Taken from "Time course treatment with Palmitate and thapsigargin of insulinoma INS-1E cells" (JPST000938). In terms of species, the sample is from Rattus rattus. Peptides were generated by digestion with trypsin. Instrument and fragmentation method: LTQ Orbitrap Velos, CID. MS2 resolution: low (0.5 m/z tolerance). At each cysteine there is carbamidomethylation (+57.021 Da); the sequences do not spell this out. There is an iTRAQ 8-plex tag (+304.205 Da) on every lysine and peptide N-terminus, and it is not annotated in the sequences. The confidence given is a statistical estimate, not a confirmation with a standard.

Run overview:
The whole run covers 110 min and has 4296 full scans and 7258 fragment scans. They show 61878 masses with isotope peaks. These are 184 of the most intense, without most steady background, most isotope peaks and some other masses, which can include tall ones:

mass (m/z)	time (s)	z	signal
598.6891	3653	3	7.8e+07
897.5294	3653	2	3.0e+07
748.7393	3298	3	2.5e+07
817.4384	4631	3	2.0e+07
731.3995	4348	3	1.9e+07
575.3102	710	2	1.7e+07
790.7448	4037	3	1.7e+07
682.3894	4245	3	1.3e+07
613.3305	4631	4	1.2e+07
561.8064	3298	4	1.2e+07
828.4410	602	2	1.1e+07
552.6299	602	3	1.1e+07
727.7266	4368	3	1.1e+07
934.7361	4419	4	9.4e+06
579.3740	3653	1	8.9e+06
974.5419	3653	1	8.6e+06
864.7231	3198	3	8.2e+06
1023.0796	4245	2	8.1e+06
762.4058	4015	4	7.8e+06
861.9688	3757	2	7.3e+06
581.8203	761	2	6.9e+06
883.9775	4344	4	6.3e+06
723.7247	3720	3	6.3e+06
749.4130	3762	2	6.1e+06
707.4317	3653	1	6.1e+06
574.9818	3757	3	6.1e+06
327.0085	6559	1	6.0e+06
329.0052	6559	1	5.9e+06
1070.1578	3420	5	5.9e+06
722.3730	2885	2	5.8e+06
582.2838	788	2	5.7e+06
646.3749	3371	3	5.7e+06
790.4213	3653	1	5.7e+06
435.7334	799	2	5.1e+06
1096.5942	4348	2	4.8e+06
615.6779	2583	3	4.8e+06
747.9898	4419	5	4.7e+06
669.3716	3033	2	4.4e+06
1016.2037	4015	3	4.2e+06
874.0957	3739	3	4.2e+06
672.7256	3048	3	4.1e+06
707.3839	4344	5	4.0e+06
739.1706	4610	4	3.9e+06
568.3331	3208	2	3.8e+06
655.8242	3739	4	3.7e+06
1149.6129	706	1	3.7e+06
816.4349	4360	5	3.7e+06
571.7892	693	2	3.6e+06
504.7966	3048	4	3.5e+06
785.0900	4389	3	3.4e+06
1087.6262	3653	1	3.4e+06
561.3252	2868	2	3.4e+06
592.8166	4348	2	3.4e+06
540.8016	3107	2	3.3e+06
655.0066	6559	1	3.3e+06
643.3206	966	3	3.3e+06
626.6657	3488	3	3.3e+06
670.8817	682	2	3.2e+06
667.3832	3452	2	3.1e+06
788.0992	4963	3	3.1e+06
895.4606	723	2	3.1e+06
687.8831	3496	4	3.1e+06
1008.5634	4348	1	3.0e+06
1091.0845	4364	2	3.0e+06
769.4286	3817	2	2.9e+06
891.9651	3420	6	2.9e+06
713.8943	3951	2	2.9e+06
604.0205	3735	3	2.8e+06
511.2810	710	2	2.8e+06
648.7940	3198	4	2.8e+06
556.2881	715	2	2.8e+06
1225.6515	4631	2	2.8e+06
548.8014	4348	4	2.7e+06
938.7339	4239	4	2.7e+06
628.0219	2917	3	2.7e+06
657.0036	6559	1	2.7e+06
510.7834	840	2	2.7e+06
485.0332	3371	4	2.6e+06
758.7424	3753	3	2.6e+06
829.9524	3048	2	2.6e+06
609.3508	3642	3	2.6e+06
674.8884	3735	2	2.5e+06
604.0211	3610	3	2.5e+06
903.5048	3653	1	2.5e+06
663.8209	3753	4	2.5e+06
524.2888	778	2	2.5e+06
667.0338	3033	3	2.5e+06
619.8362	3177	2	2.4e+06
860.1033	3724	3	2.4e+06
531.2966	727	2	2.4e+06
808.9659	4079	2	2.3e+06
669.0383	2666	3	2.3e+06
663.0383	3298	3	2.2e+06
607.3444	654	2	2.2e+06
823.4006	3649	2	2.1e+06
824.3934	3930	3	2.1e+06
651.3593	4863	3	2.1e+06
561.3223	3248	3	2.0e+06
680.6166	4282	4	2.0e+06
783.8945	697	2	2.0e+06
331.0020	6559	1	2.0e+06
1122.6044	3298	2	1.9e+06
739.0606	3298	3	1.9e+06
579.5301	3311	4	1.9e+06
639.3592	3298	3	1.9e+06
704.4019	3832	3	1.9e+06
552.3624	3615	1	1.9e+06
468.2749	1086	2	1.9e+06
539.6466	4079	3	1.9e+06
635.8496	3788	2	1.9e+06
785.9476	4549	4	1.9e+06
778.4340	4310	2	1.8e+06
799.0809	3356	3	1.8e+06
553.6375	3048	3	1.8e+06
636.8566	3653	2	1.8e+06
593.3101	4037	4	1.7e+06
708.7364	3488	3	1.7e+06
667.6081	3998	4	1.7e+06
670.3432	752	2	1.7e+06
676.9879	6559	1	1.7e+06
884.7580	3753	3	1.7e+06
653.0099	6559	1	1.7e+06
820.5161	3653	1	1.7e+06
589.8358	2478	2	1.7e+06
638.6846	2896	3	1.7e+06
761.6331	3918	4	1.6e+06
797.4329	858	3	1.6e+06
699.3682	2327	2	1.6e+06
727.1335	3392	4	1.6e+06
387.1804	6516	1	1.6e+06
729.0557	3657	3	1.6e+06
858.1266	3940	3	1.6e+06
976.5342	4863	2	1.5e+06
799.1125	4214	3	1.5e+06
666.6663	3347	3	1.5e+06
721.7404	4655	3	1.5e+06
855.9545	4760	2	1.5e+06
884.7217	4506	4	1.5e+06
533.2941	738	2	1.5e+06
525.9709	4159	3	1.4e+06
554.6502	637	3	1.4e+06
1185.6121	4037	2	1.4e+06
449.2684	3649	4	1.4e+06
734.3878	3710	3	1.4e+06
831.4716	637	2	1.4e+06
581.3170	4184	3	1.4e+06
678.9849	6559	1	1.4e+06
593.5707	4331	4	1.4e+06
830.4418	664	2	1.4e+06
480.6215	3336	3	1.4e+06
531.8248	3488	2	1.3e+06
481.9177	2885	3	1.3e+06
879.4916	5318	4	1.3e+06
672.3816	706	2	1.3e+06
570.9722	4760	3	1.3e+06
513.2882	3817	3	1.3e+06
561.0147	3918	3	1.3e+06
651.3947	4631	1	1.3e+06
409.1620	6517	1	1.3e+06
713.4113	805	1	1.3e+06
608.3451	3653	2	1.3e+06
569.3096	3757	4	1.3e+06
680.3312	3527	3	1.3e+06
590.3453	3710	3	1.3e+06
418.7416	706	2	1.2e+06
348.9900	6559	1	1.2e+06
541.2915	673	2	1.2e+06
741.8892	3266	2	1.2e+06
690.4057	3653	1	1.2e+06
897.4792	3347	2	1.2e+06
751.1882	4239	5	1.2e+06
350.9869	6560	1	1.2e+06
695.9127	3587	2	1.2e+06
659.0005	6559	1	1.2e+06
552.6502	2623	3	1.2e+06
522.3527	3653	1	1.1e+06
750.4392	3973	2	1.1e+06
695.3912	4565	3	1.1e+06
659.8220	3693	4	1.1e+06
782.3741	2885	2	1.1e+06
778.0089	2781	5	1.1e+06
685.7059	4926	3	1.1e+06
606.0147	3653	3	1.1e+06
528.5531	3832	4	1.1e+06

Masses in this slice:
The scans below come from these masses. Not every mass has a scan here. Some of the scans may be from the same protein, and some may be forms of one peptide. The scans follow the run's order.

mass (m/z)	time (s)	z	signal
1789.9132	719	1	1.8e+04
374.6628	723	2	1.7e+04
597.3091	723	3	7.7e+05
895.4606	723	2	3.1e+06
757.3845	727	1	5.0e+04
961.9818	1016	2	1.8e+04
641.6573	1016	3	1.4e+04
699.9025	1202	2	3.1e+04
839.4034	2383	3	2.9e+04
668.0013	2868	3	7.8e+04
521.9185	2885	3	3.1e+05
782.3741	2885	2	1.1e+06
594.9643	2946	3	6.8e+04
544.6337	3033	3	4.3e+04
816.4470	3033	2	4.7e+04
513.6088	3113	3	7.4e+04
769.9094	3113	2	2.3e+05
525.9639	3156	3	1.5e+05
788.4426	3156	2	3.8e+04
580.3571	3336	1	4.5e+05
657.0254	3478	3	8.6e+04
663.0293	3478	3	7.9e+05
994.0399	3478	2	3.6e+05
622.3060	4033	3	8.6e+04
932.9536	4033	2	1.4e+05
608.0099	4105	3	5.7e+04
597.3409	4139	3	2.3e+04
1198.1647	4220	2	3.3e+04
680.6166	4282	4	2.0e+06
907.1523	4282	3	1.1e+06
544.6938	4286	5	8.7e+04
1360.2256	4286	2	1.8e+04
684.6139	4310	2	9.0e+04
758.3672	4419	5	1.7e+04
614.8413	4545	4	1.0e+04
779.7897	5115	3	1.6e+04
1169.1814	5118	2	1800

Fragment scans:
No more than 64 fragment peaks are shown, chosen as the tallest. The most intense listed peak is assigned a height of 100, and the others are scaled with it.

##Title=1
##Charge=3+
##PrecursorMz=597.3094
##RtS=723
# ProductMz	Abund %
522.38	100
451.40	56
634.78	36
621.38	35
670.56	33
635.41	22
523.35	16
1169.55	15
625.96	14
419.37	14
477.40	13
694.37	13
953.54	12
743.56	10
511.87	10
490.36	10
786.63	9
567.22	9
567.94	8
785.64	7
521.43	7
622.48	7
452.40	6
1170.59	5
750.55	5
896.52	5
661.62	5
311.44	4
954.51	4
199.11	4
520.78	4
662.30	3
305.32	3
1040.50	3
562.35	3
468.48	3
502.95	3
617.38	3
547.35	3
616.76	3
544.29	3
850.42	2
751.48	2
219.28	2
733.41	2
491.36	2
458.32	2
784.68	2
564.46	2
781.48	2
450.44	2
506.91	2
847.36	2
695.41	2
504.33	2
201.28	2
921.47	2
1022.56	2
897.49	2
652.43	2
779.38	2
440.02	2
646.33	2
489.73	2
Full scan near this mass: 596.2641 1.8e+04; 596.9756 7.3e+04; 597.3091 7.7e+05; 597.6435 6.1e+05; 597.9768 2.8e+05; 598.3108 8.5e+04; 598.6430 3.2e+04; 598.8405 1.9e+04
Explained peaks: 451.40 -> y1 +K, 522.38 -> y2 +A, 621.38 -> y3 +V, 311.44 -> y3²⁺, 750.55 -> y4 +E, 419.37 -> b1 +N, 490.36 -> b2 +A, 547.35 -> b3 +G, 694.37 -> b4 +M[Oxidation], 781.48 -> b5 +S, 896.52 -> b6 +D, 953.54 -> b7 +G, 477.40 -> b7²⁺, 1040.50 -> b8 +S, 520.78 -> b8²⁺, 1169.55 -> b9 +E, 634.78 -> b10²⁺ +V, 670.56 -> b11²⁺ +A, 511.87 -> b8-H2O²⁺, 625.96 -> b10-H2O²⁺, 452.40 -> y1 M+1, 491.36 -> b2 M+1, 523.35 -> y2 M+1, 695.41 -> b4 M+1, 751.48 -> y4 M+1, 897.49 -> b6 M+1, 954.51 -> b7 M+1, 1170.59 -> b9 M+1
Interpretation: NAGM[Oxidation]SDGSEVAK
Estimated probability: 99%

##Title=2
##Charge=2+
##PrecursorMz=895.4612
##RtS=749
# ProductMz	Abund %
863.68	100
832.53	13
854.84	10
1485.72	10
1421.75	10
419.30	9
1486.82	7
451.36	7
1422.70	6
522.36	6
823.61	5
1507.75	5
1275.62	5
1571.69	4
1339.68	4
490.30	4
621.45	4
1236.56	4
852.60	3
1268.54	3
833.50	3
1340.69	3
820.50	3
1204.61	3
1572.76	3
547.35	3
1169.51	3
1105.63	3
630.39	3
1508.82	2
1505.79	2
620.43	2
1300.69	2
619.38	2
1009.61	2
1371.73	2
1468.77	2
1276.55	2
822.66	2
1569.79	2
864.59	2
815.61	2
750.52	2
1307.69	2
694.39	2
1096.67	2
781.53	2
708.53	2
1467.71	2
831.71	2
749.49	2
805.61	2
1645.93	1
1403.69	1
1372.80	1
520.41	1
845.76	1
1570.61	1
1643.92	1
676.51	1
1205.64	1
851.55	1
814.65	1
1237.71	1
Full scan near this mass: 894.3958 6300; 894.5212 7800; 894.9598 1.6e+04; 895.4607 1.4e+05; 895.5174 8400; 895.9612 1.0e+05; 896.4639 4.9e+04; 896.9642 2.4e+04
The same neutral mass as scan 1, in a different charge state and at about the same time. Shared peaks include that scan's b2, b3, b4, b9, y1, y2, y3 and y4.
Explained peaks: 451.36 -> y1 +K, 522.36 -> y2 +A, 621.45 -> y3 +V, 750.52 -> y4 +E, 1009.61 -> y7 +DGS, 1300.69 -> y10 +GM[Oxidation]S, 1371.73 -> y11 +A, 419.30 -> b1 +N, 490.30 -> b2 +A, 547.35 -> b3 +G, 694.39 -> b4 +M[Oxidation], 1169.51 -> b9, 1268.54 -> b10 +V, 1339.68 -> b11 +A, 820.50 -> y5-NH3, 1340.69 -> b11 M+1, 1372.80 -> y11 M+1
Interpretation: NAGM[Oxidation]SDGSEVAK
Estimated probability: 90%

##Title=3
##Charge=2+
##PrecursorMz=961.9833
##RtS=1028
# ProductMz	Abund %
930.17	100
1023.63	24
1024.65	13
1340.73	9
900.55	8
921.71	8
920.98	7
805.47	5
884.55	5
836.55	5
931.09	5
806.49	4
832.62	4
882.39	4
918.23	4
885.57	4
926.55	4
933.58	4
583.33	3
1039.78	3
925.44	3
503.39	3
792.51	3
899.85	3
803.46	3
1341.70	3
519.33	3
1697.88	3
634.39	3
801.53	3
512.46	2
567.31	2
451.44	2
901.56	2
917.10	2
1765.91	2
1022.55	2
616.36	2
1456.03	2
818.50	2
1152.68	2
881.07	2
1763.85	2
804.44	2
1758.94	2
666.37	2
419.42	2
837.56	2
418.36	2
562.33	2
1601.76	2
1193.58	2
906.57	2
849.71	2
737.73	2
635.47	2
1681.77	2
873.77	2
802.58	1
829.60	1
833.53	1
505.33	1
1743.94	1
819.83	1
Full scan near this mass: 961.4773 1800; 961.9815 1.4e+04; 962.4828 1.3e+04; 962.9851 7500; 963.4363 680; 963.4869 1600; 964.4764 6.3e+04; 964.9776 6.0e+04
Explained peaks: 451.44 -> y1 +K, 926.55 -> y5, 1023.63 -> y6 +P, 512.46 -> y6²⁺, 1340.73 -> y9 +STE, 583.33 -> b2 +M[Dioxidation]D, 900.55 -> b5 +STE, 503.39 -> y6-H2O²⁺, 882.39 -> b5-H2O, 901.56 -> b5 M+1, 1024.65 -> y6 M+1, 1341.70 -> y9 M+1
Interpretation: M[Dioxidation]DSTEPPYSQK
Estimated probability: 90%

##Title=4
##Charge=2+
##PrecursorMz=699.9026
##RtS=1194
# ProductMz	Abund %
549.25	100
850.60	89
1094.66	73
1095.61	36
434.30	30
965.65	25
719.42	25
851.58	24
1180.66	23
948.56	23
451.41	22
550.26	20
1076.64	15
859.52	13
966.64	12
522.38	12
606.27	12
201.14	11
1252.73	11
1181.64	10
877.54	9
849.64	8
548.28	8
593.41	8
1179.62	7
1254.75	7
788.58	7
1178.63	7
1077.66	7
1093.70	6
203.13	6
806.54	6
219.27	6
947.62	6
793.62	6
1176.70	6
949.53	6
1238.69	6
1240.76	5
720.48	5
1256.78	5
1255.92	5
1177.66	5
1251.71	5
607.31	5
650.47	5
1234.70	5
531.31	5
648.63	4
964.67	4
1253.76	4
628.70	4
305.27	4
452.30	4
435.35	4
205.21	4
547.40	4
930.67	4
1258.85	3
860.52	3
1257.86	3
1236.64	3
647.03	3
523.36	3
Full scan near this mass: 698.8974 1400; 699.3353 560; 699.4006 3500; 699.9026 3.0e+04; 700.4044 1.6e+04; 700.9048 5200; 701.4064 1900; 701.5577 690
Explained peaks: 451.41 -> y1 +K, 522.38 -> y2 +A, 593.41 -> y3 +A, 793.62 -> y5 +IS, 850.60 -> y6 +G, 965.65 -> y7 +D, 434.30 -> b1 +E, 549.25 -> b2 +D, 606.27 -> b3 +G, 719.42 -> b4 +I, 806.54 -> b5 +S, 877.54 -> b6 +A, 948.56 -> b7 +A, 947.62 -> y7-H2O, 531.31 -> b2-H2O, 788.58 -> b5-H2O, 859.52 -> b6-H2O, 930.67 -> b7-H2O, 435.35 -> b1 M+1, 452.30 -> y1 M+1, 523.36 -> y2 M+1, 550.26 -> b2 M+1, 607.31 -> b3 M+1, 720.48 -> b4 M+1, 851.58 -> y6 M+1, 860.52 -> b6-H2O M+1, 949.53 -> b7 M+1, 966.64 -> y7 M+1
Interpretation: EDGISAAK
Estimated probability: 99%

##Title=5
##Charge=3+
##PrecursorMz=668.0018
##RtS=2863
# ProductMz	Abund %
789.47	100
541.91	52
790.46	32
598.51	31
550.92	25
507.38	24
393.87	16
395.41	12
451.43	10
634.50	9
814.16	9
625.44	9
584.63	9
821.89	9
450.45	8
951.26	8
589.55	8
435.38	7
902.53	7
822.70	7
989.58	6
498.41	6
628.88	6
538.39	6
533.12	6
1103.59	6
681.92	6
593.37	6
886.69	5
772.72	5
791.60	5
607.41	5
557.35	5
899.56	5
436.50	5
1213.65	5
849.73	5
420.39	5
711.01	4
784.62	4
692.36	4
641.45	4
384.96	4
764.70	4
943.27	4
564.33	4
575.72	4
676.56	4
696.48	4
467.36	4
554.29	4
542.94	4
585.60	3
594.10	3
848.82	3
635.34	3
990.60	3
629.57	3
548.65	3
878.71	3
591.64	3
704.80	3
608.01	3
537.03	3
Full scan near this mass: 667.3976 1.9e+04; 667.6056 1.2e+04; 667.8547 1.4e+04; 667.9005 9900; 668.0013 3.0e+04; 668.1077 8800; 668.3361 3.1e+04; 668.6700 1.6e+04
Explained peaks: no ion series assigned
Interpretation: no reliable match

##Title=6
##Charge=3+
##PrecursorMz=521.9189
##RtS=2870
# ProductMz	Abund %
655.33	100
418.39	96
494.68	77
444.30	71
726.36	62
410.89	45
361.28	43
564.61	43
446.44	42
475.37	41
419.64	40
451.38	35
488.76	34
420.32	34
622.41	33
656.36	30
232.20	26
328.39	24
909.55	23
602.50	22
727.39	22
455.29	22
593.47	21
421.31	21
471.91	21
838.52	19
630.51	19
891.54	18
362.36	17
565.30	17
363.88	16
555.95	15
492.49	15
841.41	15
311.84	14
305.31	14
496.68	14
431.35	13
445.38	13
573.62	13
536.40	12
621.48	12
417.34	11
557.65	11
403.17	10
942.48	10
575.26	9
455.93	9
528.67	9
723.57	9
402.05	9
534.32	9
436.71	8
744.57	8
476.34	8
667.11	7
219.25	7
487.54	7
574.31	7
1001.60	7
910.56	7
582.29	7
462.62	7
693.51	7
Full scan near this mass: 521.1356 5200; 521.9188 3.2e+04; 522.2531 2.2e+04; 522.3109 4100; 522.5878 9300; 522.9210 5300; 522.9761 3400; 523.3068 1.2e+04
Explained peaks: 232.20 -> y2 +GR, 361.28 -> y3 +E, 655.33 -> y5 +FM[Oxidation], 328.39 -> y5²⁺, 726.36 -> y6 +A, 363.88 -> y6²⁺, 841.41 -> y7 +D, 942.48 -> y8 +T, 471.91 -> y8²⁺, 418.39 -> b1 +L, 475.37 -> b2 +G, 622.41 -> b3 +M[Oxidation], 723.57 -> b4 +T, 838.52 -> b5 +D, 419.64 -> b5²⁺, 909.55 -> b6 +A, 455.29 -> b6²⁺, 602.50 -> b8²⁺ +FM[Oxidation], 667.11 -> b9²⁺ +E, 536.40 -> y9-H2O²⁺, 410.89 -> b5-H2O²⁺, 891.54 -> b6-H2O, 446.44 -> b6-H2O²⁺, 593.47 -> b8-H2O²⁺, 476.34 -> b2 M+1, 656.36 -> y5 M+1, 727.39 -> y6 M+1, 910.56 -> b6 M+1
Interpretation: LGM[Oxidation]TDAFM[Oxidation]EGR
Estimated probability: 99%

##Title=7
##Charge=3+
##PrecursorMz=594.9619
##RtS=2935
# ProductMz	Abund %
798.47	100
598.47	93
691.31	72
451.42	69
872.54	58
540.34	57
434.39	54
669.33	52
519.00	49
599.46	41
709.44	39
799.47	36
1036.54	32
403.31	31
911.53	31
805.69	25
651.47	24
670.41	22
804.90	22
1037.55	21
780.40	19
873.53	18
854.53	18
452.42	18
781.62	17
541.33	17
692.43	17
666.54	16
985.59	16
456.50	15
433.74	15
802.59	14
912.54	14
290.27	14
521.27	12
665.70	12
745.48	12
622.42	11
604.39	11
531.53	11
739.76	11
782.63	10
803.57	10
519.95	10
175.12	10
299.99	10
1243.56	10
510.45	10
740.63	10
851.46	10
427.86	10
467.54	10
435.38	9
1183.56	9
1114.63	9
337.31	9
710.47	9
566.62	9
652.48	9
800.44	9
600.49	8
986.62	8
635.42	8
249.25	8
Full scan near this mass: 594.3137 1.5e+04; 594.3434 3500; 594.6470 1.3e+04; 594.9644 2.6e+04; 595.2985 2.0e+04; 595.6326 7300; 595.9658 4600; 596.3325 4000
Explained peaks: 175.12 -> y1 +R, 290.27 -> y2 +D, 403.31 -> y3 +I, 540.34 -> y4 +H, 669.33 -> y5 +E, 798.47 -> y6 +E, 911.53 -> y7 +I, 456.50 -> y7²⁺, 434.39 -> b1 +E, 521.27 -> b2 +S, 622.42 -> b3 +T, 709.44 -> b4 +S, 872.54 -> b5 +Y, 985.59 -> b6 +I, 1114.63 -> b7 +E, 1243.56 -> b8 +E, 691.31 -> b9²⁺ +H, 804.90 -> b11²⁺ +ID, 780.40 -> y6-H2O, 666.54 -> y11-H2O²⁺, 604.39 -> b3-H2O, 854.53 -> b5-H2O, 435.38 -> b1 M+1, 541.33 -> y4 M+1, 670.41 -> y5 M+1, 710.47 -> b4 M+1, 799.47 -> y6 M+1, 873.53 -> b5 M+1, 912.54 -> y7 M+1, 986.62 -> b6 M+1
Interpretation: ESTSYIEEHIDR
Estimated probability: 99%

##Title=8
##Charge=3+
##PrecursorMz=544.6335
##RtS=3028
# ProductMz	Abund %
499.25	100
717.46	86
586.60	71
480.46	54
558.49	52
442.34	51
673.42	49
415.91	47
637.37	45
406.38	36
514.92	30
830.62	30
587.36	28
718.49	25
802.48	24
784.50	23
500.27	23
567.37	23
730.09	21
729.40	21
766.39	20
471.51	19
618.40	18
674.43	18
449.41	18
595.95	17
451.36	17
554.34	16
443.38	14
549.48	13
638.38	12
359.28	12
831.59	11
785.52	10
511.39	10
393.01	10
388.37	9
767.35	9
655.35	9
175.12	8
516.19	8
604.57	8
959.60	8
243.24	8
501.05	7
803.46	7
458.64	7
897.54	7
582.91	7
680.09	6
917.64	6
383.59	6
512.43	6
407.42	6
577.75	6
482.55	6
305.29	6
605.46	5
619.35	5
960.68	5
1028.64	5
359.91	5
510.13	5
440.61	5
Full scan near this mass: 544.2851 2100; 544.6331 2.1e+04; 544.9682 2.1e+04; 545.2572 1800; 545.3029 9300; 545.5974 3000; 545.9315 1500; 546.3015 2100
Explained peaks: 175.12 -> y1 +R, 442.34 -> y4 +PAV, 499.25 -> y5 +G, 673.42 -> y7 +SS, 802.48 -> y8 +E, 406.38 -> b1 +T, 618.40 -> b3 +PD, 717.46 -> b4 +V, 359.28 -> b4²⁺, 830.62 -> b5 +L, 415.91 -> b5²⁺, 959.60 -> b6 +E, 480.46 -> b6²⁺, 567.37 -> b8²⁺ +SS, 595.95 -> b9²⁺ +G, 680.09 -> b11²⁺ +PA, 729.40 -> b12²⁺ +V, 784.50 -> y8-H2O, 897.54 -> y9-H2O, 449.41 -> y9-H2O²⁺, 471.51 -> b6-H2O²⁺, 1028.64 -> b7-H2O, 514.92 -> b7-H2O²⁺, 558.49 -> b8-H2O²⁺, 407.42 -> b1 M+1, 443.38 -> y4 M+1, 500.27 -> y5 M+1, 619.35 -> b3 M+1, 674.43 -> y7 M+1, 718.49 -> b4 M+1, 785.52 -> y8-H2O M+1, 803.46 -> y8 M+1, 831.59 -> b5 M+1, 960.68 -> b6 M+1
Interpretation: TPDVLESSGPAVR
Estimated probability: 99%

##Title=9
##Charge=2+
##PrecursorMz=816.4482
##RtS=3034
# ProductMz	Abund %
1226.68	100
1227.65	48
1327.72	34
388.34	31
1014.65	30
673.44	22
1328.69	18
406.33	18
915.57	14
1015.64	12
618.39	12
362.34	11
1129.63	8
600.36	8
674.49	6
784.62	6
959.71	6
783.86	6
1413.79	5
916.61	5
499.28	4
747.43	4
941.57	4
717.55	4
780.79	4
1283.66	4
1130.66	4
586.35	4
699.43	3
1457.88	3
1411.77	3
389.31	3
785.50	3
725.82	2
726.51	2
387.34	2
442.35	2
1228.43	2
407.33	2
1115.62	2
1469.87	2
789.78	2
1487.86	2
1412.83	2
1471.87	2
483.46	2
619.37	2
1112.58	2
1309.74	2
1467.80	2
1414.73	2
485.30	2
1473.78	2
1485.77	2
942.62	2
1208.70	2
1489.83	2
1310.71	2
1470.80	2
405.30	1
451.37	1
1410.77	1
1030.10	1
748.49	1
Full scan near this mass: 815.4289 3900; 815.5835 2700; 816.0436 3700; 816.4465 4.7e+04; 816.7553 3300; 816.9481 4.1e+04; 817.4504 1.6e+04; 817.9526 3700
Same neutral mass as scan 8, in a different charge state and at about the same time. The peaks in common include that scan's b1, b3, b4, b6, y4, y5 and y7.
Explained peaks: 442.35 -> y4, 499.28 -> y5 +G, 586.35 -> y6 +S, 673.44 -> y7 +S, 915.57 -> y9 +LE, 1014.65 -> y10 +V, 1129.63 -> y11 +D, 1226.68 -> y12 +P, 406.33 -> b1 +T, 618.39 -> b3 +PD, 717.55 -> b4 +V, 959.71 -> b6 +LE, 1457.88 -> b12, 1208.70 -> y12-H2O, 600.36 -> b3-H2O, 699.43 -> b4-H2O, 941.57 -> b6-H2O, 1115.62 -> b8-H2O, 407.33 -> b1 M+1, 619.37 -> b3 M+1, 674.49 -> y7 M+1, 916.61 -> y9 M+1, 1015.64 -> y10 M+1, 1130.66 -> y11 M+1, 1227.65 -> y12 M+1
Interpretation: TPDVLESSGPAVR
Estimated probability: 99%

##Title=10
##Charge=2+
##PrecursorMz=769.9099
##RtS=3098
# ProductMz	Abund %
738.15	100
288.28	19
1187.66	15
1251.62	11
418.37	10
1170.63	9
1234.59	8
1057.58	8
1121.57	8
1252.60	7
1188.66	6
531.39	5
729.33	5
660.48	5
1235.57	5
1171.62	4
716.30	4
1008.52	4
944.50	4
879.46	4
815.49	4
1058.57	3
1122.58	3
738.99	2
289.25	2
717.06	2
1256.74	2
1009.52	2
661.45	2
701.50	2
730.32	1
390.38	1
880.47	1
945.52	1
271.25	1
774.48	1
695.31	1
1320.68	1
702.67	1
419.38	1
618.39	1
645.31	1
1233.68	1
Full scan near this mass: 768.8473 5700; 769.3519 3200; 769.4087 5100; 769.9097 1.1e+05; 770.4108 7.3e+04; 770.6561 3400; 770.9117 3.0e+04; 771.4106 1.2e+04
Explained peaks: 288.28 -> y2 +LR, 879.46 -> y7, 1008.52 -> y8 +E, 1121.57 -> y9 +L, 418.37 -> b1 +L, 531.39 -> b2 +L, 660.48 -> b3 +E, 774.48 -> b4 +N, 1251.62 -> b8, 1233.68 -> b8-H2O, 1234.59 -> b8-NH3, 390.38 -> a1, 419.38 -> b1 M+1, 661.45 -> b3 M+1, 880.47 -> y7 M+1, 1009.52 -> y8 M+1, 1122.58 -> y9 M+1, 1235.57 -> b8-NH3 M+1, 1252.60 -> b8 M+1
Interpretation: LLENM[Oxidation]QSDLR
Estimated probability: 99%

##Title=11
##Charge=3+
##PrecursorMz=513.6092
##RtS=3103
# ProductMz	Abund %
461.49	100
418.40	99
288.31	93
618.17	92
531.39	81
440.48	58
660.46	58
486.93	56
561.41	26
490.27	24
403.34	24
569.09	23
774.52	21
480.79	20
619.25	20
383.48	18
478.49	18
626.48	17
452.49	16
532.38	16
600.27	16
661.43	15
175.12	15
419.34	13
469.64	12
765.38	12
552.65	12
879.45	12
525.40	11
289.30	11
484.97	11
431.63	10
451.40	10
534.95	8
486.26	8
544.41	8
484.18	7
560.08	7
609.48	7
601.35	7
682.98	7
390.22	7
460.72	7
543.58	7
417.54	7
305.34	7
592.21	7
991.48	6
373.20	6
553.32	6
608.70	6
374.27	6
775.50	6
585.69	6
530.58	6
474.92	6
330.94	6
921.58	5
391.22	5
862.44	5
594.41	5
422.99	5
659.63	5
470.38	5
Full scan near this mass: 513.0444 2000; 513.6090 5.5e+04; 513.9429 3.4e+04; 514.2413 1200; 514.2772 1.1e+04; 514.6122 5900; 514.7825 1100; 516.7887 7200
Same neutral mass as scan 10, at another charge and at about the same time. Recurring here: that scan's b1, b2, b3, b4, y2 and y7.
Explained peaks: 175.12 -> y1 +R, 288.31 -> y2 +L, 403.34 -> y3 +D, 490.27 -> y4 +S, 765.38 -> y6 +M[Oxidation]Q, 383.48 -> y6²⁺, 879.45 -> y7 +N, 440.48 -> y7²⁺, 561.41 -> y9²⁺ +LE, 418.40 -> b1 +L, 531.39 -> b2 +L, 660.46 -> b3 +E, 774.52 -> b4 +N, 921.58 -> b5 +M[Oxidation], 461.49 -> b5²⁺, 525.40 -> b6²⁺ +Q, 569.09 -> b7²⁺ +S, 626.48 -> b8²⁺ +D, 682.98 -> b9²⁺ +L, 862.44 -> y7-NH3, 991.48 -> y8-NH3, 452.49 -> b5-H2O²⁺, 419.34 -> b1 M+1, 532.38 -> b2 M+1, 661.43 -> b3 M+1, 775.50 -> b4 M+1
Interpretation: LLENM[Oxidation]QSDLR
Estimated probability: 99%

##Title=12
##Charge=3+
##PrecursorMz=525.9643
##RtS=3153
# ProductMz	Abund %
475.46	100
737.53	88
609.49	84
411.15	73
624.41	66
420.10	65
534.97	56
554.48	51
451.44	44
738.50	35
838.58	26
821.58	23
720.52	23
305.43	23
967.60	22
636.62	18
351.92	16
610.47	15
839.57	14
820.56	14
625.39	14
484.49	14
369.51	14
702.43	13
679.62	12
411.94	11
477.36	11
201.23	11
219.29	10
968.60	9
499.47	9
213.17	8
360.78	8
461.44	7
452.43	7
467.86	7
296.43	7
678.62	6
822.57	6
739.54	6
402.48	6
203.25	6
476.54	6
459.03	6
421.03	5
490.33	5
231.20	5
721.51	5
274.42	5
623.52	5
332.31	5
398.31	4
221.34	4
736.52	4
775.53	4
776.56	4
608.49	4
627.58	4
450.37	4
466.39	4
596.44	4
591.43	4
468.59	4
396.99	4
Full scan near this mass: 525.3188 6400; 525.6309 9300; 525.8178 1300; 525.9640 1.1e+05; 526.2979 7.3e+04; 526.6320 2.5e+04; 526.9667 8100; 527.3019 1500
Explained peaks: 451.44 -> y1 +K, 609.49 -> y3 +TG, 305.43 -> y3²⁺, 477.36 -> b2 +DG, 624.41 -> b3 +F, 737.53 -> b4 +L, 369.51 -> b4²⁺, 838.58 -> b5 +T, 967.60 -> b6 +E, 484.49 -> b6²⁺, 534.97 -> b7²⁺ +T, 591.43 -> y3-H2O, 720.52 -> y4-H2O, 821.58 -> y5-H2O, 820.56 -> b5-H2O, 475.46 -> b6-H2O²⁺, 554.48 -> b8-H2O²⁺, 596.44 -> a3, 420.10 -> b5²⁺ or y5²⁺, 452.43 -> y1 M+1, 610.47 -> y3 M+1, 625.39 -> b3 M+1, 968.60 -> b6 M+1
Interpretation: DGFLTETGK
Estimated probability: 99%

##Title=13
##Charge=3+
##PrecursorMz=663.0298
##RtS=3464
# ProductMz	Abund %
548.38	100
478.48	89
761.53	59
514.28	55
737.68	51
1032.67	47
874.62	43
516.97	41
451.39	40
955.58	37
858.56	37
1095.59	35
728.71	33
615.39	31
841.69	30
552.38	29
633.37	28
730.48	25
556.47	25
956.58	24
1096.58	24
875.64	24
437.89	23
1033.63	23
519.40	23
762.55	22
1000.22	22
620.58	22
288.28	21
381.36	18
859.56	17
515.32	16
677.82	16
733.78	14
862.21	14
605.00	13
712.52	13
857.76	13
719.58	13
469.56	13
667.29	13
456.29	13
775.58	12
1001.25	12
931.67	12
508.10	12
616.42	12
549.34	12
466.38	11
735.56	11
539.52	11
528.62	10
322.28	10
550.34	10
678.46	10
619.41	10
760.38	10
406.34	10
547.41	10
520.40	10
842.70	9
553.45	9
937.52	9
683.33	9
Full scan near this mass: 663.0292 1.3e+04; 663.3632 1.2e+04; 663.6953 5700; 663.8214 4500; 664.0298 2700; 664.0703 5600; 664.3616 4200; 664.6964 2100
Explained peaks: 288.28 -> y2 +LR, 514.28 -> y4 +PE, 615.39 -> y5 +T, 730.48 -> y6 +D, 858.56 -> y7 +Q, 955.58 -> y8 +P, 478.48 -> y8²⁺, 406.34 -> b1 +T, 519.40 -> b2 +L, 633.37 -> b3 +N, 761.53 -> b4 +Q, 874.62 -> b5 +L, 931.67 -> b6 +G, 1032.67 -> b7 +T, 516.97 -> b7²⁺, 737.68 -> b11²⁺, 556.47 -> b8-H2O²⁺, 620.58 -> b9-H2O²⁺, 728.71 -> b11-H2O²⁺, 841.69 -> b13-H2O²⁺, 515.32 -> y4 M+1, 520.40 -> b2 M+1, 762.55 -> b4 M+1, 859.56 -> y7 M+1, 875.64 -> b5 M+1, 956.58 -> y8 M+1, 1033.63 -> b7 M+1
Interpretation: TLNQLGTPQDTPELR
Estimated probability: 99%

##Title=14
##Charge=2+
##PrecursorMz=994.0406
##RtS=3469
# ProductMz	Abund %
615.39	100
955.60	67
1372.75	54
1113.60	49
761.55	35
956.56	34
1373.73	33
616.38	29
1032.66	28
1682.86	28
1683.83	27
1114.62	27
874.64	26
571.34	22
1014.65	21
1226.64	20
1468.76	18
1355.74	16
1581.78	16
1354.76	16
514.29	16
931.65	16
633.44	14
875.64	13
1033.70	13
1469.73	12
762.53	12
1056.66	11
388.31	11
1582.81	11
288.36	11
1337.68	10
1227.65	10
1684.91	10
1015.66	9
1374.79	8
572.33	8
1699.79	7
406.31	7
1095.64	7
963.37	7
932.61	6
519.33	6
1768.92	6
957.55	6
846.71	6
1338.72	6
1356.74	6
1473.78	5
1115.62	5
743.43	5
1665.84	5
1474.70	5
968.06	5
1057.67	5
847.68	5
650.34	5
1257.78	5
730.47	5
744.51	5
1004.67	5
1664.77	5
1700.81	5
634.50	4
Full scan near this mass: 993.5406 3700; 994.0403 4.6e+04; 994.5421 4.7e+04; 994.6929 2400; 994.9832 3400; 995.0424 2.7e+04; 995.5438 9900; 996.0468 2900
Same neutral mass as scan 13, in a different charge state and at about the same time. Shared peaks include that scan's b5, b6, b7, y2, y4, y5, y6 and y8.
Explained peaks: 288.36 -> y2 +LR, 514.29 -> y4 +PE, 615.39 -> y5 +T, 730.47 -> y6 +D, 955.60 -> y8 +PQ, 1056.66 -> y9 +T, 1113.60 -> y10 +G, 1226.64 -> y11 +L, 1354.76 -> y12 +Q, 1468.76 -> y13 +N, 1581.78 -> y14 +L, 406.31 -> b1 +T, 519.33 -> b2 +L, 633.44 -> b3 +N, 761.55 -> b4 +Q, 874.64 -> b5 +L, 931.65 -> b6 +G, 1032.66 -> b7 +T, 1257.78 -> b9 +PQ, 1372.75 -> b10 +D, 1473.78 -> b11 +T, 1699.79 -> b13 +PE, 1095.64 -> y10-H2O, 1337.68 -> y12-NH3, 743.43 -> b4-H2O, 1014.65 -> b7-H2O, 1355.74 -> b10-NH3, 1682.86 -> b13-NH3, 846.71 -> a5, 1004.67 -> a7, 634.50 -> b3 M+1, 762.53 -> b4 M+1, 875.64 -> b5 M+1, 932.61 -> b6 M+1, 956.56 -> y8 M+1, 1033.70 -> b7 M+1, 1057.67 -> y9 M+1, 1114.62 -> y10 M+1, 1227.65 -> y11 M+1, 1338.72 -> y12-NH3 M+1, 1356.74 -> b10-NH3 M+1, 1373.73 -> b10 M+1, 1469.73 -> y13 M+1, 1474.70 -> b11 M+1, 1582.81 -> y14 M+1, 1683.83 -> b13-NH3 M+1, 1700.81 -> b13 M+1
Interpretation: TLNQLGTPQDTPELR
Estimated probability: 99%

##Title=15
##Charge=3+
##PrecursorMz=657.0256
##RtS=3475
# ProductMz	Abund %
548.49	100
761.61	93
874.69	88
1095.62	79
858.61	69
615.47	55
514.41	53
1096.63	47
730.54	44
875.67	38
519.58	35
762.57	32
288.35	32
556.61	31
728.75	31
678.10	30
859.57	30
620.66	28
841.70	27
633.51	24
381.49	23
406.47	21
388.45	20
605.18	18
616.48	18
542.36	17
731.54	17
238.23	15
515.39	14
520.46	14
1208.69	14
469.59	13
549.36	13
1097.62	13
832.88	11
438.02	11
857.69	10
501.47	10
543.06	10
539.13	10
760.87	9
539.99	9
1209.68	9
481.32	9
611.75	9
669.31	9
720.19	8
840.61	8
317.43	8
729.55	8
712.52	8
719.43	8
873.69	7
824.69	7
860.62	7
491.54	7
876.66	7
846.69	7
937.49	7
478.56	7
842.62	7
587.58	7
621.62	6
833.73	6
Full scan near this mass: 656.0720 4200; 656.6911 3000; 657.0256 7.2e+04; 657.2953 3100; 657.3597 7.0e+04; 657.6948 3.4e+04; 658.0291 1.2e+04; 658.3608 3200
Relative to scan 14, this peptide measures about 18.01 Da lighter. The peaks in common include that scan's b2, b3, b4, b5, y2, y4, y5 and y6. Moved by the same mass: that scan's y10 to 1095.62, y11 to 1208.69.
Explained peaks: 288.35 -> y2 +LR, 514.41 -> y4 +PE, 615.47 -> y5 +T, 730.54 -> y6 +D, 858.61 -> y7 +Q, 478.56 -> y8²⁺ +P, 1095.62 -> y10 +GT[Dehydrated], 548.49 -> y10²⁺, 1208.69 -> y11 +L, 605.18 -> y11²⁺, 406.47 -> b1 +T, 519.58 -> b2 +L, 633.51 -> b3 +N, 761.61 -> b4 +Q, 381.49 -> b4²⁺, 874.69 -> b5 +L, 438.02 -> b5²⁺, 556.61 -> b8²⁺ +GT[Dehydrated]P, 620.66 -> b9²⁺ +Q, 678.10 -> b10²⁺ +D, 728.75 -> b11²⁺ +T, 841.70 -> b13²⁺ +PE, 712.52 -> y6-H2O, 840.61 -> y7-H2O, 469.59 -> y8-H2O²⁺, 501.47 -> b2-H2O, 857.69 -> b5-NH3, 491.54 -> a2, 846.69 -> a5, 669.31 -> y12²⁺ or b10-H2O²⁺, 515.39 -> y4 M+1, 520.46 -> b2 M+1, 731.54 -> y6 M+1, 762.57 -> b4 M+1, 859.57 -> y7 M+1, 875.67 -> b5 M+1, 1096.63 -> y10 M+1, 1209.68 -> y11 M+1
Interpretation: TLNQLGT[Dehydrated]PQDTPELR
Estimated probability: 80%

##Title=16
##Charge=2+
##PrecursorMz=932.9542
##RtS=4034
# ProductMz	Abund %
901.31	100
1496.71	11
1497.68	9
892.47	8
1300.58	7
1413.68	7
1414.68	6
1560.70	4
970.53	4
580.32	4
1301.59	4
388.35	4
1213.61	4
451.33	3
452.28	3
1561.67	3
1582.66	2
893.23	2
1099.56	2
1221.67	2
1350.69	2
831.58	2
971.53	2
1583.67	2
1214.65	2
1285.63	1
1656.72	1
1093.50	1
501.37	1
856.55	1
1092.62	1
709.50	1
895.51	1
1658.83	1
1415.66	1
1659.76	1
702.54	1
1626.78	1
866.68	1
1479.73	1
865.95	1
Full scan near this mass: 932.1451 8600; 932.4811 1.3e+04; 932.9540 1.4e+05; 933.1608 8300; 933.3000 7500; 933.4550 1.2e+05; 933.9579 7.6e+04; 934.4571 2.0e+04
Explained peaks: 451.33 -> y3 +YLR, 580.32 -> y4 +E, 970.53 -> y7 +NFE, 1099.56 -> y8 +E, 1213.61 -> y9 +N, 1300.58 -> y10 +S, 1413.68 -> y11 +L, 452.28 -> b1 +M[Oxidation], 895.51 -> b5, 1285.63 -> b8 +NFE, 1414.68 -> b9 +E, 1560.70 -> b10-NH3, 971.53 -> y7 M+1, 1214.65 -> y9 M+1, 1301.59 -> y10 M+1, 1415.66 -> b9 M+1, 1561.67 -> b10-NH3 M+1
Interpretation: M[Oxidation]LSNENFEEYLR
Estimated probability: 99%

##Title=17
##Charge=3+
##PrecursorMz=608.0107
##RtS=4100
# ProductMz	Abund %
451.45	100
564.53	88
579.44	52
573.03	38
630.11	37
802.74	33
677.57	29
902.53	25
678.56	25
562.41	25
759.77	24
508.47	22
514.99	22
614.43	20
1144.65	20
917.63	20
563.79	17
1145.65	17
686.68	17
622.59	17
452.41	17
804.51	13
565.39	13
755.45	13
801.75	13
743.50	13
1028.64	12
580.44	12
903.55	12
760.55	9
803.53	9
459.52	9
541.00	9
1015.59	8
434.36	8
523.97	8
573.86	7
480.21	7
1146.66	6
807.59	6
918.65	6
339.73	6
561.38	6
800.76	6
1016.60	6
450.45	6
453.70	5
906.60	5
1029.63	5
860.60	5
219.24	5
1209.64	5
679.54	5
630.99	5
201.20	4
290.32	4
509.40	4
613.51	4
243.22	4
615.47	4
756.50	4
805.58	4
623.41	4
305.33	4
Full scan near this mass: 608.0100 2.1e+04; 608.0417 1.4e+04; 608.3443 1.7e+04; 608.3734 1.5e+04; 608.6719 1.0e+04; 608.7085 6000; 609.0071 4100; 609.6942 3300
Explained peaks: 451.45 -> y1 +K, 579.44 -> y2 +Q, 290.32 -> y2²⁺, 339.73 -> y3²⁺ +V, 807.59 -> y4 +E, 755.45 -> b4, 902.53 -> b5 +F, 1015.59 -> b6 +L, 508.47 -> b6²⁺, 1144.65 -> b7 +E, 573.03 -> b7²⁺, 622.59 -> b8²⁺ +V, 686.68 -> b9²⁺ +Q, 434.36 -> y1-NH3, 561.38 -> y2-H2O, 562.41 -> y2-NH3, 563.79 -> b7-H2O²⁺, 613.51 -> b8-H2O²⁺, 677.57 -> b9-H2O²⁺, 452.41 -> y1 M+1, 580.44 -> y2 M+1, 756.50 -> b4 M+1, 903.55 -> b5 M+1, 1016.60 -> b6 M+1, 1145.65 -> b7 M+1
Interpretation: TDSFFLEVQK
Estimated probability: 99%

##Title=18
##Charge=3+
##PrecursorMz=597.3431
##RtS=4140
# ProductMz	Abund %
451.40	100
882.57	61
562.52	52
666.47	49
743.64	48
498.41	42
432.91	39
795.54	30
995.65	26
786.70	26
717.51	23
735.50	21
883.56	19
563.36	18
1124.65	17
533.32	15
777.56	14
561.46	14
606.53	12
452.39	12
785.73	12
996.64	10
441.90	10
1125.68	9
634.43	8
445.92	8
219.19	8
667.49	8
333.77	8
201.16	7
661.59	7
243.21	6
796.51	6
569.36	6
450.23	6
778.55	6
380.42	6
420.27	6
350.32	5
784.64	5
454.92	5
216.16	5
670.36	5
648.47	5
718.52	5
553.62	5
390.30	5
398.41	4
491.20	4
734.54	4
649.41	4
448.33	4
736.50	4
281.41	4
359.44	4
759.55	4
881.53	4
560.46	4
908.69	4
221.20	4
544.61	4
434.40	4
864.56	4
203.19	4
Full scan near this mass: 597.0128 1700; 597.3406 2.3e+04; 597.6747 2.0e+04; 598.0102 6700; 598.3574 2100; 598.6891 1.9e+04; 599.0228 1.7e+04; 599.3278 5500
Explained peaks: 451.40 -> y1 +K, 666.47 -> y3 +SQ, 333.77 -> y3²⁺, 795.54 -> y4 +E, 398.41 -> y4²⁺, 908.69 -> y5 +L, 454.92 -> y5²⁺, 420.27 -> b1 +D, 533.32 -> b2 +L, 634.43 -> b3 +T, 735.50 -> b4 +T, 882.57 -> b5 +F, 441.90 -> b5²⁺, 995.65 -> b6 +L, 498.41 -> b6²⁺, 1124.65 -> b7 +E, 434.40 -> y1-NH3, 561.46 -> y2-H2O, 648.47 -> y3-H2O, 777.56 -> y4-H2O, 445.92 -> y5-H2O²⁺, 717.51 -> b4-H2O, 864.56 -> b5-H2O, 432.91 -> b5-H2O²⁺, 606.53 -> b8²⁺ or a3, 452.39 -> y1 M+1, 667.49 -> y3 M+1, 718.52 -> b4-H2O M+1, 736.50 -> b4 M+1, 796.51 -> y4 M+1, 883.56 -> b5 M+1, 996.64 -> b6 M+1, 1125.68 -> b7 M+1
Interpretation: DLTTFLESQK
Estimated probability: 99%

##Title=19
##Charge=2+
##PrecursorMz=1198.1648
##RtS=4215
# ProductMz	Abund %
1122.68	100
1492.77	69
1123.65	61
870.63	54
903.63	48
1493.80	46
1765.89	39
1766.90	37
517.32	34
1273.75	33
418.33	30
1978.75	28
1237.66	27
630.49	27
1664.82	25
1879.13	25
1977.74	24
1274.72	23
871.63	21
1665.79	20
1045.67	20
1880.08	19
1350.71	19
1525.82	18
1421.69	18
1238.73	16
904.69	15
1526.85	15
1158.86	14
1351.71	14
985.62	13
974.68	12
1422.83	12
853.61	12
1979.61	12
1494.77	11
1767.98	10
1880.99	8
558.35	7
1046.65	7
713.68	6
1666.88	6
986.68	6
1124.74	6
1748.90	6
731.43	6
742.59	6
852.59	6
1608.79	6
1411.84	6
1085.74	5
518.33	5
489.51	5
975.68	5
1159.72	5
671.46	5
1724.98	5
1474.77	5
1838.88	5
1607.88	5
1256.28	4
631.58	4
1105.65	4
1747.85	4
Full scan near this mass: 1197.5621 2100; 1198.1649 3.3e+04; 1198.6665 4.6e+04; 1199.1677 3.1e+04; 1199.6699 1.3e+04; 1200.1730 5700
Explained peaks: 558.35 -> y5, 671.46 -> y6 +L, 742.59 -> y7 +A, 870.63 -> y8 +Q, 985.62 -> y9 +D, 1122.68 -> y10 +H, 1237.66 -> y11 +D, 1350.71 -> y12 +L, 1421.69 -> y13 +A, 1492.77 -> y14 +A, 1607.88 -> y15 +D, 1664.82 -> y16 +G, 1765.89 -> y17 +T, 1879.13 -> y18 +I, 418.33 -> b1 +I, 517.32 -> b2 +V, 630.49 -> b3 +I, 731.43 -> b4 +T, 903.63 -> b6 +GD, 974.68 -> b7 +A, 1045.67 -> b8 +A, 1158.86 -> b9 +L, 1273.75 -> b10 +D, 1525.82 -> b12 +HD, 1724.98 -> b14 +QA, 852.59 -> y8-H2O, 1105.65 -> y10-NH3, 1474.77 -> y14-H2O, 1747.85 -> y17-H2O, 1748.90 -> y17-NH3, 713.68 -> b4-H2O, 489.51 -> a2, 518.33 -> b2 M+1, 631.58 -> b3 M+1, 871.63 -> y8 M+1, 904.69 -> b6 M+1, 975.68 -> b7 M+1, 986.68 -> y9 M+1, 1046.65 -> b8 M+1, 1123.65 -> y10 M+1, 1159.72 -> b9 M+1, 1238.73 -> y11 M+1, 1274.72 -> b10 M+1, 1351.71 -> y12 M+1, 1422.83 -> y13 M+1, 1493.80 -> y14 M+1, 1526.85 -> b12 M+1, 1608.79 -> y15 M+1, 1665.79 -> y16 M+1, 1766.90 -> y17 M+1, 1880.08 -> y18 M+1
Interpretation: IVITGDAALDHDQALAQAIR
Estimated probability: 99%

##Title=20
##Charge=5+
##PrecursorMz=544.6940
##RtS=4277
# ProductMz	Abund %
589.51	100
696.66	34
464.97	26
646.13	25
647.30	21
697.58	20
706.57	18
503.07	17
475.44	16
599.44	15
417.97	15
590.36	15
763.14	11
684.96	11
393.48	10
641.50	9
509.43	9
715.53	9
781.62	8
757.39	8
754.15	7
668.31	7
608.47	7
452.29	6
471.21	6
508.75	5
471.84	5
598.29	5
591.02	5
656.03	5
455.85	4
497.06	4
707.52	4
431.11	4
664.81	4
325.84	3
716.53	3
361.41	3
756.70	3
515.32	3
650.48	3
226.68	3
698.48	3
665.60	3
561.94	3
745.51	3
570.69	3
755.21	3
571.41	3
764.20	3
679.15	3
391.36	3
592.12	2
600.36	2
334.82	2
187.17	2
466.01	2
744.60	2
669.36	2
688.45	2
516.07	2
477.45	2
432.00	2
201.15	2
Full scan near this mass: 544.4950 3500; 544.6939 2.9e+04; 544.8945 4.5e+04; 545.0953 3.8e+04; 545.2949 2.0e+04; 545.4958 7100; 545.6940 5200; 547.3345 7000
Explained peaks: 417.97 -> y4²⁺, 475.44 -> y5²⁺ +D, 646.13 -> y8²⁺ +IVE, 696.66 -> y9²⁺ +T, 684.96 -> y15³⁺, 452.29 -> b1 +M[Oxidation], 668.31 -> b3 +TD, 715.53 -> b10²⁺, 706.57 -> b10-H2O²⁺, 763.14 -> b11-H2O²⁺, 464.97 -> y9³⁺ or b5²⁺, 589.51 -> y2-H2O or y7²⁺, 781.62 -> y11²⁺ or b4, 669.36 -> b3 M+1
Interpretation: M[Oxidation]TDIM[Oxidation]TEGITIVEDINKR
Estimated probability: 99%

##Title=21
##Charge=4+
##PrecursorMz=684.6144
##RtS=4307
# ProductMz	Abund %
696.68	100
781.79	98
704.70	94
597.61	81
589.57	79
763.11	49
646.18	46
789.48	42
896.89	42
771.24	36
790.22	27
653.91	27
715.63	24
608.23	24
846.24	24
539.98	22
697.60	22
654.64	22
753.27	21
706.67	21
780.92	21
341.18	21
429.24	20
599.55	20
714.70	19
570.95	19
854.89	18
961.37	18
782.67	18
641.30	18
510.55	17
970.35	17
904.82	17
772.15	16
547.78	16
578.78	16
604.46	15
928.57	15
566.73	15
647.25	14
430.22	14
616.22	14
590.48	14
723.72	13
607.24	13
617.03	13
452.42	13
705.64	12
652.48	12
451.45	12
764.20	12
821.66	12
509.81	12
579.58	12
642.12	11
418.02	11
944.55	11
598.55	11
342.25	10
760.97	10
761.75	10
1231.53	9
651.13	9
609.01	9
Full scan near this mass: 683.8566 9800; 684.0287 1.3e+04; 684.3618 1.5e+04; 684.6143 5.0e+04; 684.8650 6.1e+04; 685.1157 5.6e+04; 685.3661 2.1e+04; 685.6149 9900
Against scan 20, the neutral mass is about 15.99 Da heavier. Recurring here: scan 20's b1, y4²⁺, y8²⁺ and y9²⁺. Moved by the same mass, divided by the ion's charge: that scan's b10²⁺ to 723.72.
Explained peaks: 607.24 -> y2 +KR, 418.02 -> y4²⁺ +IN, 539.98 -> y6²⁺ +ED, 646.18 -> y8²⁺ +IV, 696.68 -> y9²⁺ +T, 781.79 -> y11²⁺ +GI, 846.24 -> y12²⁺ +E, 896.89 -> y13²⁺ +T, 452.42 -> b1 +M[Oxidation], 944.55 -> b5, 1231.53 -> b8 +TEG, 723.72 -> b10²⁺ +IT, 771.24 -> b11-H2O²⁺, 589.57 -> y7²⁺ or y2-H2O
Interpretation: M[Oxidation]TDIM[Dioxidation]TEGITIVEDINKR
Estimated probability: 85%

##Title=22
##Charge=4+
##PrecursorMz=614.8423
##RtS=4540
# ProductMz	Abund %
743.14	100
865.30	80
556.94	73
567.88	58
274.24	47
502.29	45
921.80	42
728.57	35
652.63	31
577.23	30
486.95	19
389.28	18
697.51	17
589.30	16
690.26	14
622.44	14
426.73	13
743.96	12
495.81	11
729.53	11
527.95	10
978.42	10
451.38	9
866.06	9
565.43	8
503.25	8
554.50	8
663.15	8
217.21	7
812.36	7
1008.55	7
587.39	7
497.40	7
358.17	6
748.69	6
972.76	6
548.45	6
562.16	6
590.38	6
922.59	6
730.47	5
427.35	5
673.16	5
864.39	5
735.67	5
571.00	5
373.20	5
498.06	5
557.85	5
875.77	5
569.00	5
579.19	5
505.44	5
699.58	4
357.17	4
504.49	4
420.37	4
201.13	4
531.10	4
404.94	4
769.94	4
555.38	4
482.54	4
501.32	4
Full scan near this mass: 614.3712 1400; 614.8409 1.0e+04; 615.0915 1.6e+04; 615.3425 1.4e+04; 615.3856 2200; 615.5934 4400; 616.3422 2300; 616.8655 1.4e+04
Explained peaks: 274.24 -> y2 +VR, 389.28 -> y3 +D, 502.29 -> y4 +L, 728.57 -> y6 +LL, 875.77 -> y7 +F, 972.76 -> y8 +P, 486.95 -> y8²⁺, 673.16 -> y11²⁺ +PDC, 420.37 -> b1 +D, 426.73 -> b2²⁺ +K, 556.94 -> b4²⁺ +PY, 743.14 -> b7²⁺ +PDC, 865.30 -> b9²⁺ +PF, 921.80 -> b10²⁺ +L, 978.42 -> b11²⁺ +L, 503.25 -> y4 M+1, 729.53 -> y6 M+1
Interpretation: DKPYPDCPFLLLDVR
Estimated probability: 99%

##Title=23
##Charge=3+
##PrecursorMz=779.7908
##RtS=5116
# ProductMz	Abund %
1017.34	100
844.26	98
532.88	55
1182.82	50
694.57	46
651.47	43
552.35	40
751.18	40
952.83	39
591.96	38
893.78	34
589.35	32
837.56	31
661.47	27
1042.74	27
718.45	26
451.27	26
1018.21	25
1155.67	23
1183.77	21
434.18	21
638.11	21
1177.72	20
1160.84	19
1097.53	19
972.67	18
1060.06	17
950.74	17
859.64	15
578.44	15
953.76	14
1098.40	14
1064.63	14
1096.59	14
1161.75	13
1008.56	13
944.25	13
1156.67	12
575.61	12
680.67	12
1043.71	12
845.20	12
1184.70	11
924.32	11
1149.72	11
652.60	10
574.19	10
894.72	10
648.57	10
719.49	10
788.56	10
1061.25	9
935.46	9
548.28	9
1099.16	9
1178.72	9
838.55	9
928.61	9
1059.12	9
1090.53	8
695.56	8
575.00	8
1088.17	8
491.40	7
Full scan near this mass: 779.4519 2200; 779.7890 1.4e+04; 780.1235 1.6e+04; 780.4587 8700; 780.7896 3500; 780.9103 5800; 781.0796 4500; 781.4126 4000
Explained peaks: 451.27 -> y1 +K, 552.35 -> y2 +T, 651.47 -> y3 +V, 788.56 -> y4 +D[Cation:Na], 859.64 -> y5 +A, 972.67 -> y6 +L, 1182.82 -> y8 +PL, 591.96 -> y8²⁺, 648.57 -> y9²⁺ +I, 924.32 -> y15²⁺, 952.83 -> y16²⁺ +G, 434.18 -> b1 +E, 491.40 -> b2 +G, 548.28 -> b3 +G, 661.47 -> b4 +L, 718.45 -> b5 +G, 928.61 -> b7 +PL, 1042.74 -> b8 +N, 1155.67 -> b9 +I, 578.44 -> b9²⁺, 844.26 -> b14²⁺, 893.78 -> b15²⁺ +V, 652.60 -> y3 M+1, 719.49 -> b5 M+1, 1043.71 -> b8 M+1, 1156.67 -> b9 M+1, 1183.77 -> y8 M+1
Interpretation: EGGLGPLNIPLLADVTK with a sodium ion in place of a proton (+21.982 Da); the site is not settled
Estimated probability: 90%

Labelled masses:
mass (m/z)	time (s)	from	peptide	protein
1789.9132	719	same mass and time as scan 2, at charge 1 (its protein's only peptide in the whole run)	NAGM[Oxidation]SDGSEVAK	Hint2 (rests on one peptide)
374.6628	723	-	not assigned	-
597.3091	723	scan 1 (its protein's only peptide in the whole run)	NAGM[Oxidation]SDGSEVAK	Hint2 (rests on one peptide)
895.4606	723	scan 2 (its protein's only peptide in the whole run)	NAGM[Oxidation]SDGSEVAK	Hint2 (rests on one peptide)
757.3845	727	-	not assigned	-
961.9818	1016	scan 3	M[Dioxidation]DSTEPPYSQK	Eef1a1
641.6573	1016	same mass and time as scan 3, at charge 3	M[Dioxidation]DSTEPPYSQK	Eef1a1
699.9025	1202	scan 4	EDGISAAK	Gnao1
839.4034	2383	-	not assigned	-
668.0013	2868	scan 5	not assigned	-
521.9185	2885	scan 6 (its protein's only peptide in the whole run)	LGM[Oxidation]TDAFM[Oxidation]EGR	Serpinb6a (rests on one peptide)
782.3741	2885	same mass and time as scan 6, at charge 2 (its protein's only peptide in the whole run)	LGM[Oxidation]TDAFM[Oxidation]EGR	Serpinb6a (rests on one peptide)
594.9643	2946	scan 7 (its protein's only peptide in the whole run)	ESTSYIEEHIDR	Vps33b (rests on one peptide)
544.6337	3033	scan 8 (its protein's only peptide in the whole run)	TPDVLESSGPAVR	Rps6ka4 (rests on one peptide)
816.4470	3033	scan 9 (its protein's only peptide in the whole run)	TPDVLESSGPAVR	Rps6ka4 (rests on one peptide)
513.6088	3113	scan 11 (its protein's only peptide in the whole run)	LLENM[Oxidation]QSDLR	Mon2 (rests on one peptide)
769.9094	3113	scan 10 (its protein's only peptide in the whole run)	LLENM[Oxidation]QSDLR	Mon2 (rests on one peptide)
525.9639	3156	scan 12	DGFLTETGK	Zzef1
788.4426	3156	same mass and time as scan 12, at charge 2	DGFLTETGK	Zzef1
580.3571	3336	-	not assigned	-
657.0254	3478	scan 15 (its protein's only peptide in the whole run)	TLNQLGT[Dehydrated]PQDTPELR (uncertain)	Stx7, if the peptide is right (rests on one peptide)
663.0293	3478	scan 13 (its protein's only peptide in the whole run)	TLNQLGTPQDTPELR	Stx7 (rests on one peptide)
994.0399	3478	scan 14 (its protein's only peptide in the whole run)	TLNQLGTPQDTPELR	Stx7 (rests on one peptide)
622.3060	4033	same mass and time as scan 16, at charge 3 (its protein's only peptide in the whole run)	M[Oxidation]LSNENFEEYLR	Rbp1 (rests on one peptide)
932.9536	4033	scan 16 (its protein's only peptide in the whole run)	M[Oxidation]LSNENFEEYLR	Rbp1 (rests on one peptide)
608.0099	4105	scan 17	TDSFFLEVQK	Zzef1
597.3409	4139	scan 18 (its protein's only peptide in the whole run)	DLTTFLESQK	Taok3 (rests on one peptide)
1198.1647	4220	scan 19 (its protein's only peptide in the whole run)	IVITGDAALDHDQALAQAIR	Epb41l2 (rests on one peptide)
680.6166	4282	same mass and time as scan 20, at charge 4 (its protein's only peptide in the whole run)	M[Oxidation]TDIM[Oxidation]TEGITIVEDINKR	Stxbp1 (or a close relative) (rests on one peptide)
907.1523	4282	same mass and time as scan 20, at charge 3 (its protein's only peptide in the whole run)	M[Oxidation]TDIM[Oxidation]TEGITIVEDINKR	Stxbp1 (or a close relative) (rests on one peptide)
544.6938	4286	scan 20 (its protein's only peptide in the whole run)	M[Oxidation]TDIM[Oxidation]TEGITIVEDINKR	Stxbp1 (or a close relative) (rests on one peptide)
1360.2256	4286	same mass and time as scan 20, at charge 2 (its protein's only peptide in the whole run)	M[Oxidation]TDIM[Oxidation]TEGITIVEDINKR	Stxbp1 (or a close relative) (rests on one peptide)
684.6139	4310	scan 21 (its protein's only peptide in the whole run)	M[Oxidation]TDIM[Dioxidation]TEGITIVEDINKR	Stxbp1 (or a close relative) (rests on one peptide)
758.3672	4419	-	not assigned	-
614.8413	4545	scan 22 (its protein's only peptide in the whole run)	DKPYPDCPFLLLDVR	Cep41 (rests on one peptide)
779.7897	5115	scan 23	EGGLGPLNIPLLADVTK + a sodium ion in place of a proton (+21.982 Da) (site open)	Prdx2
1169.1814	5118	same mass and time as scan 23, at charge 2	EGGLGPLNIPLLADVTK and a sodium ion in place of a proton (+21.982 Da), position not fixed by the fragments	Prdx2

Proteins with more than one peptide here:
- Scans 12 and 17: 2 peptides of Zinc finger ZZ-type and EF-hand domain containing 1 (Zzef1, D3ZG78, Rattus norvegicus). These scans cover residues 557-565 and 2496-2505 of its 2965 residues.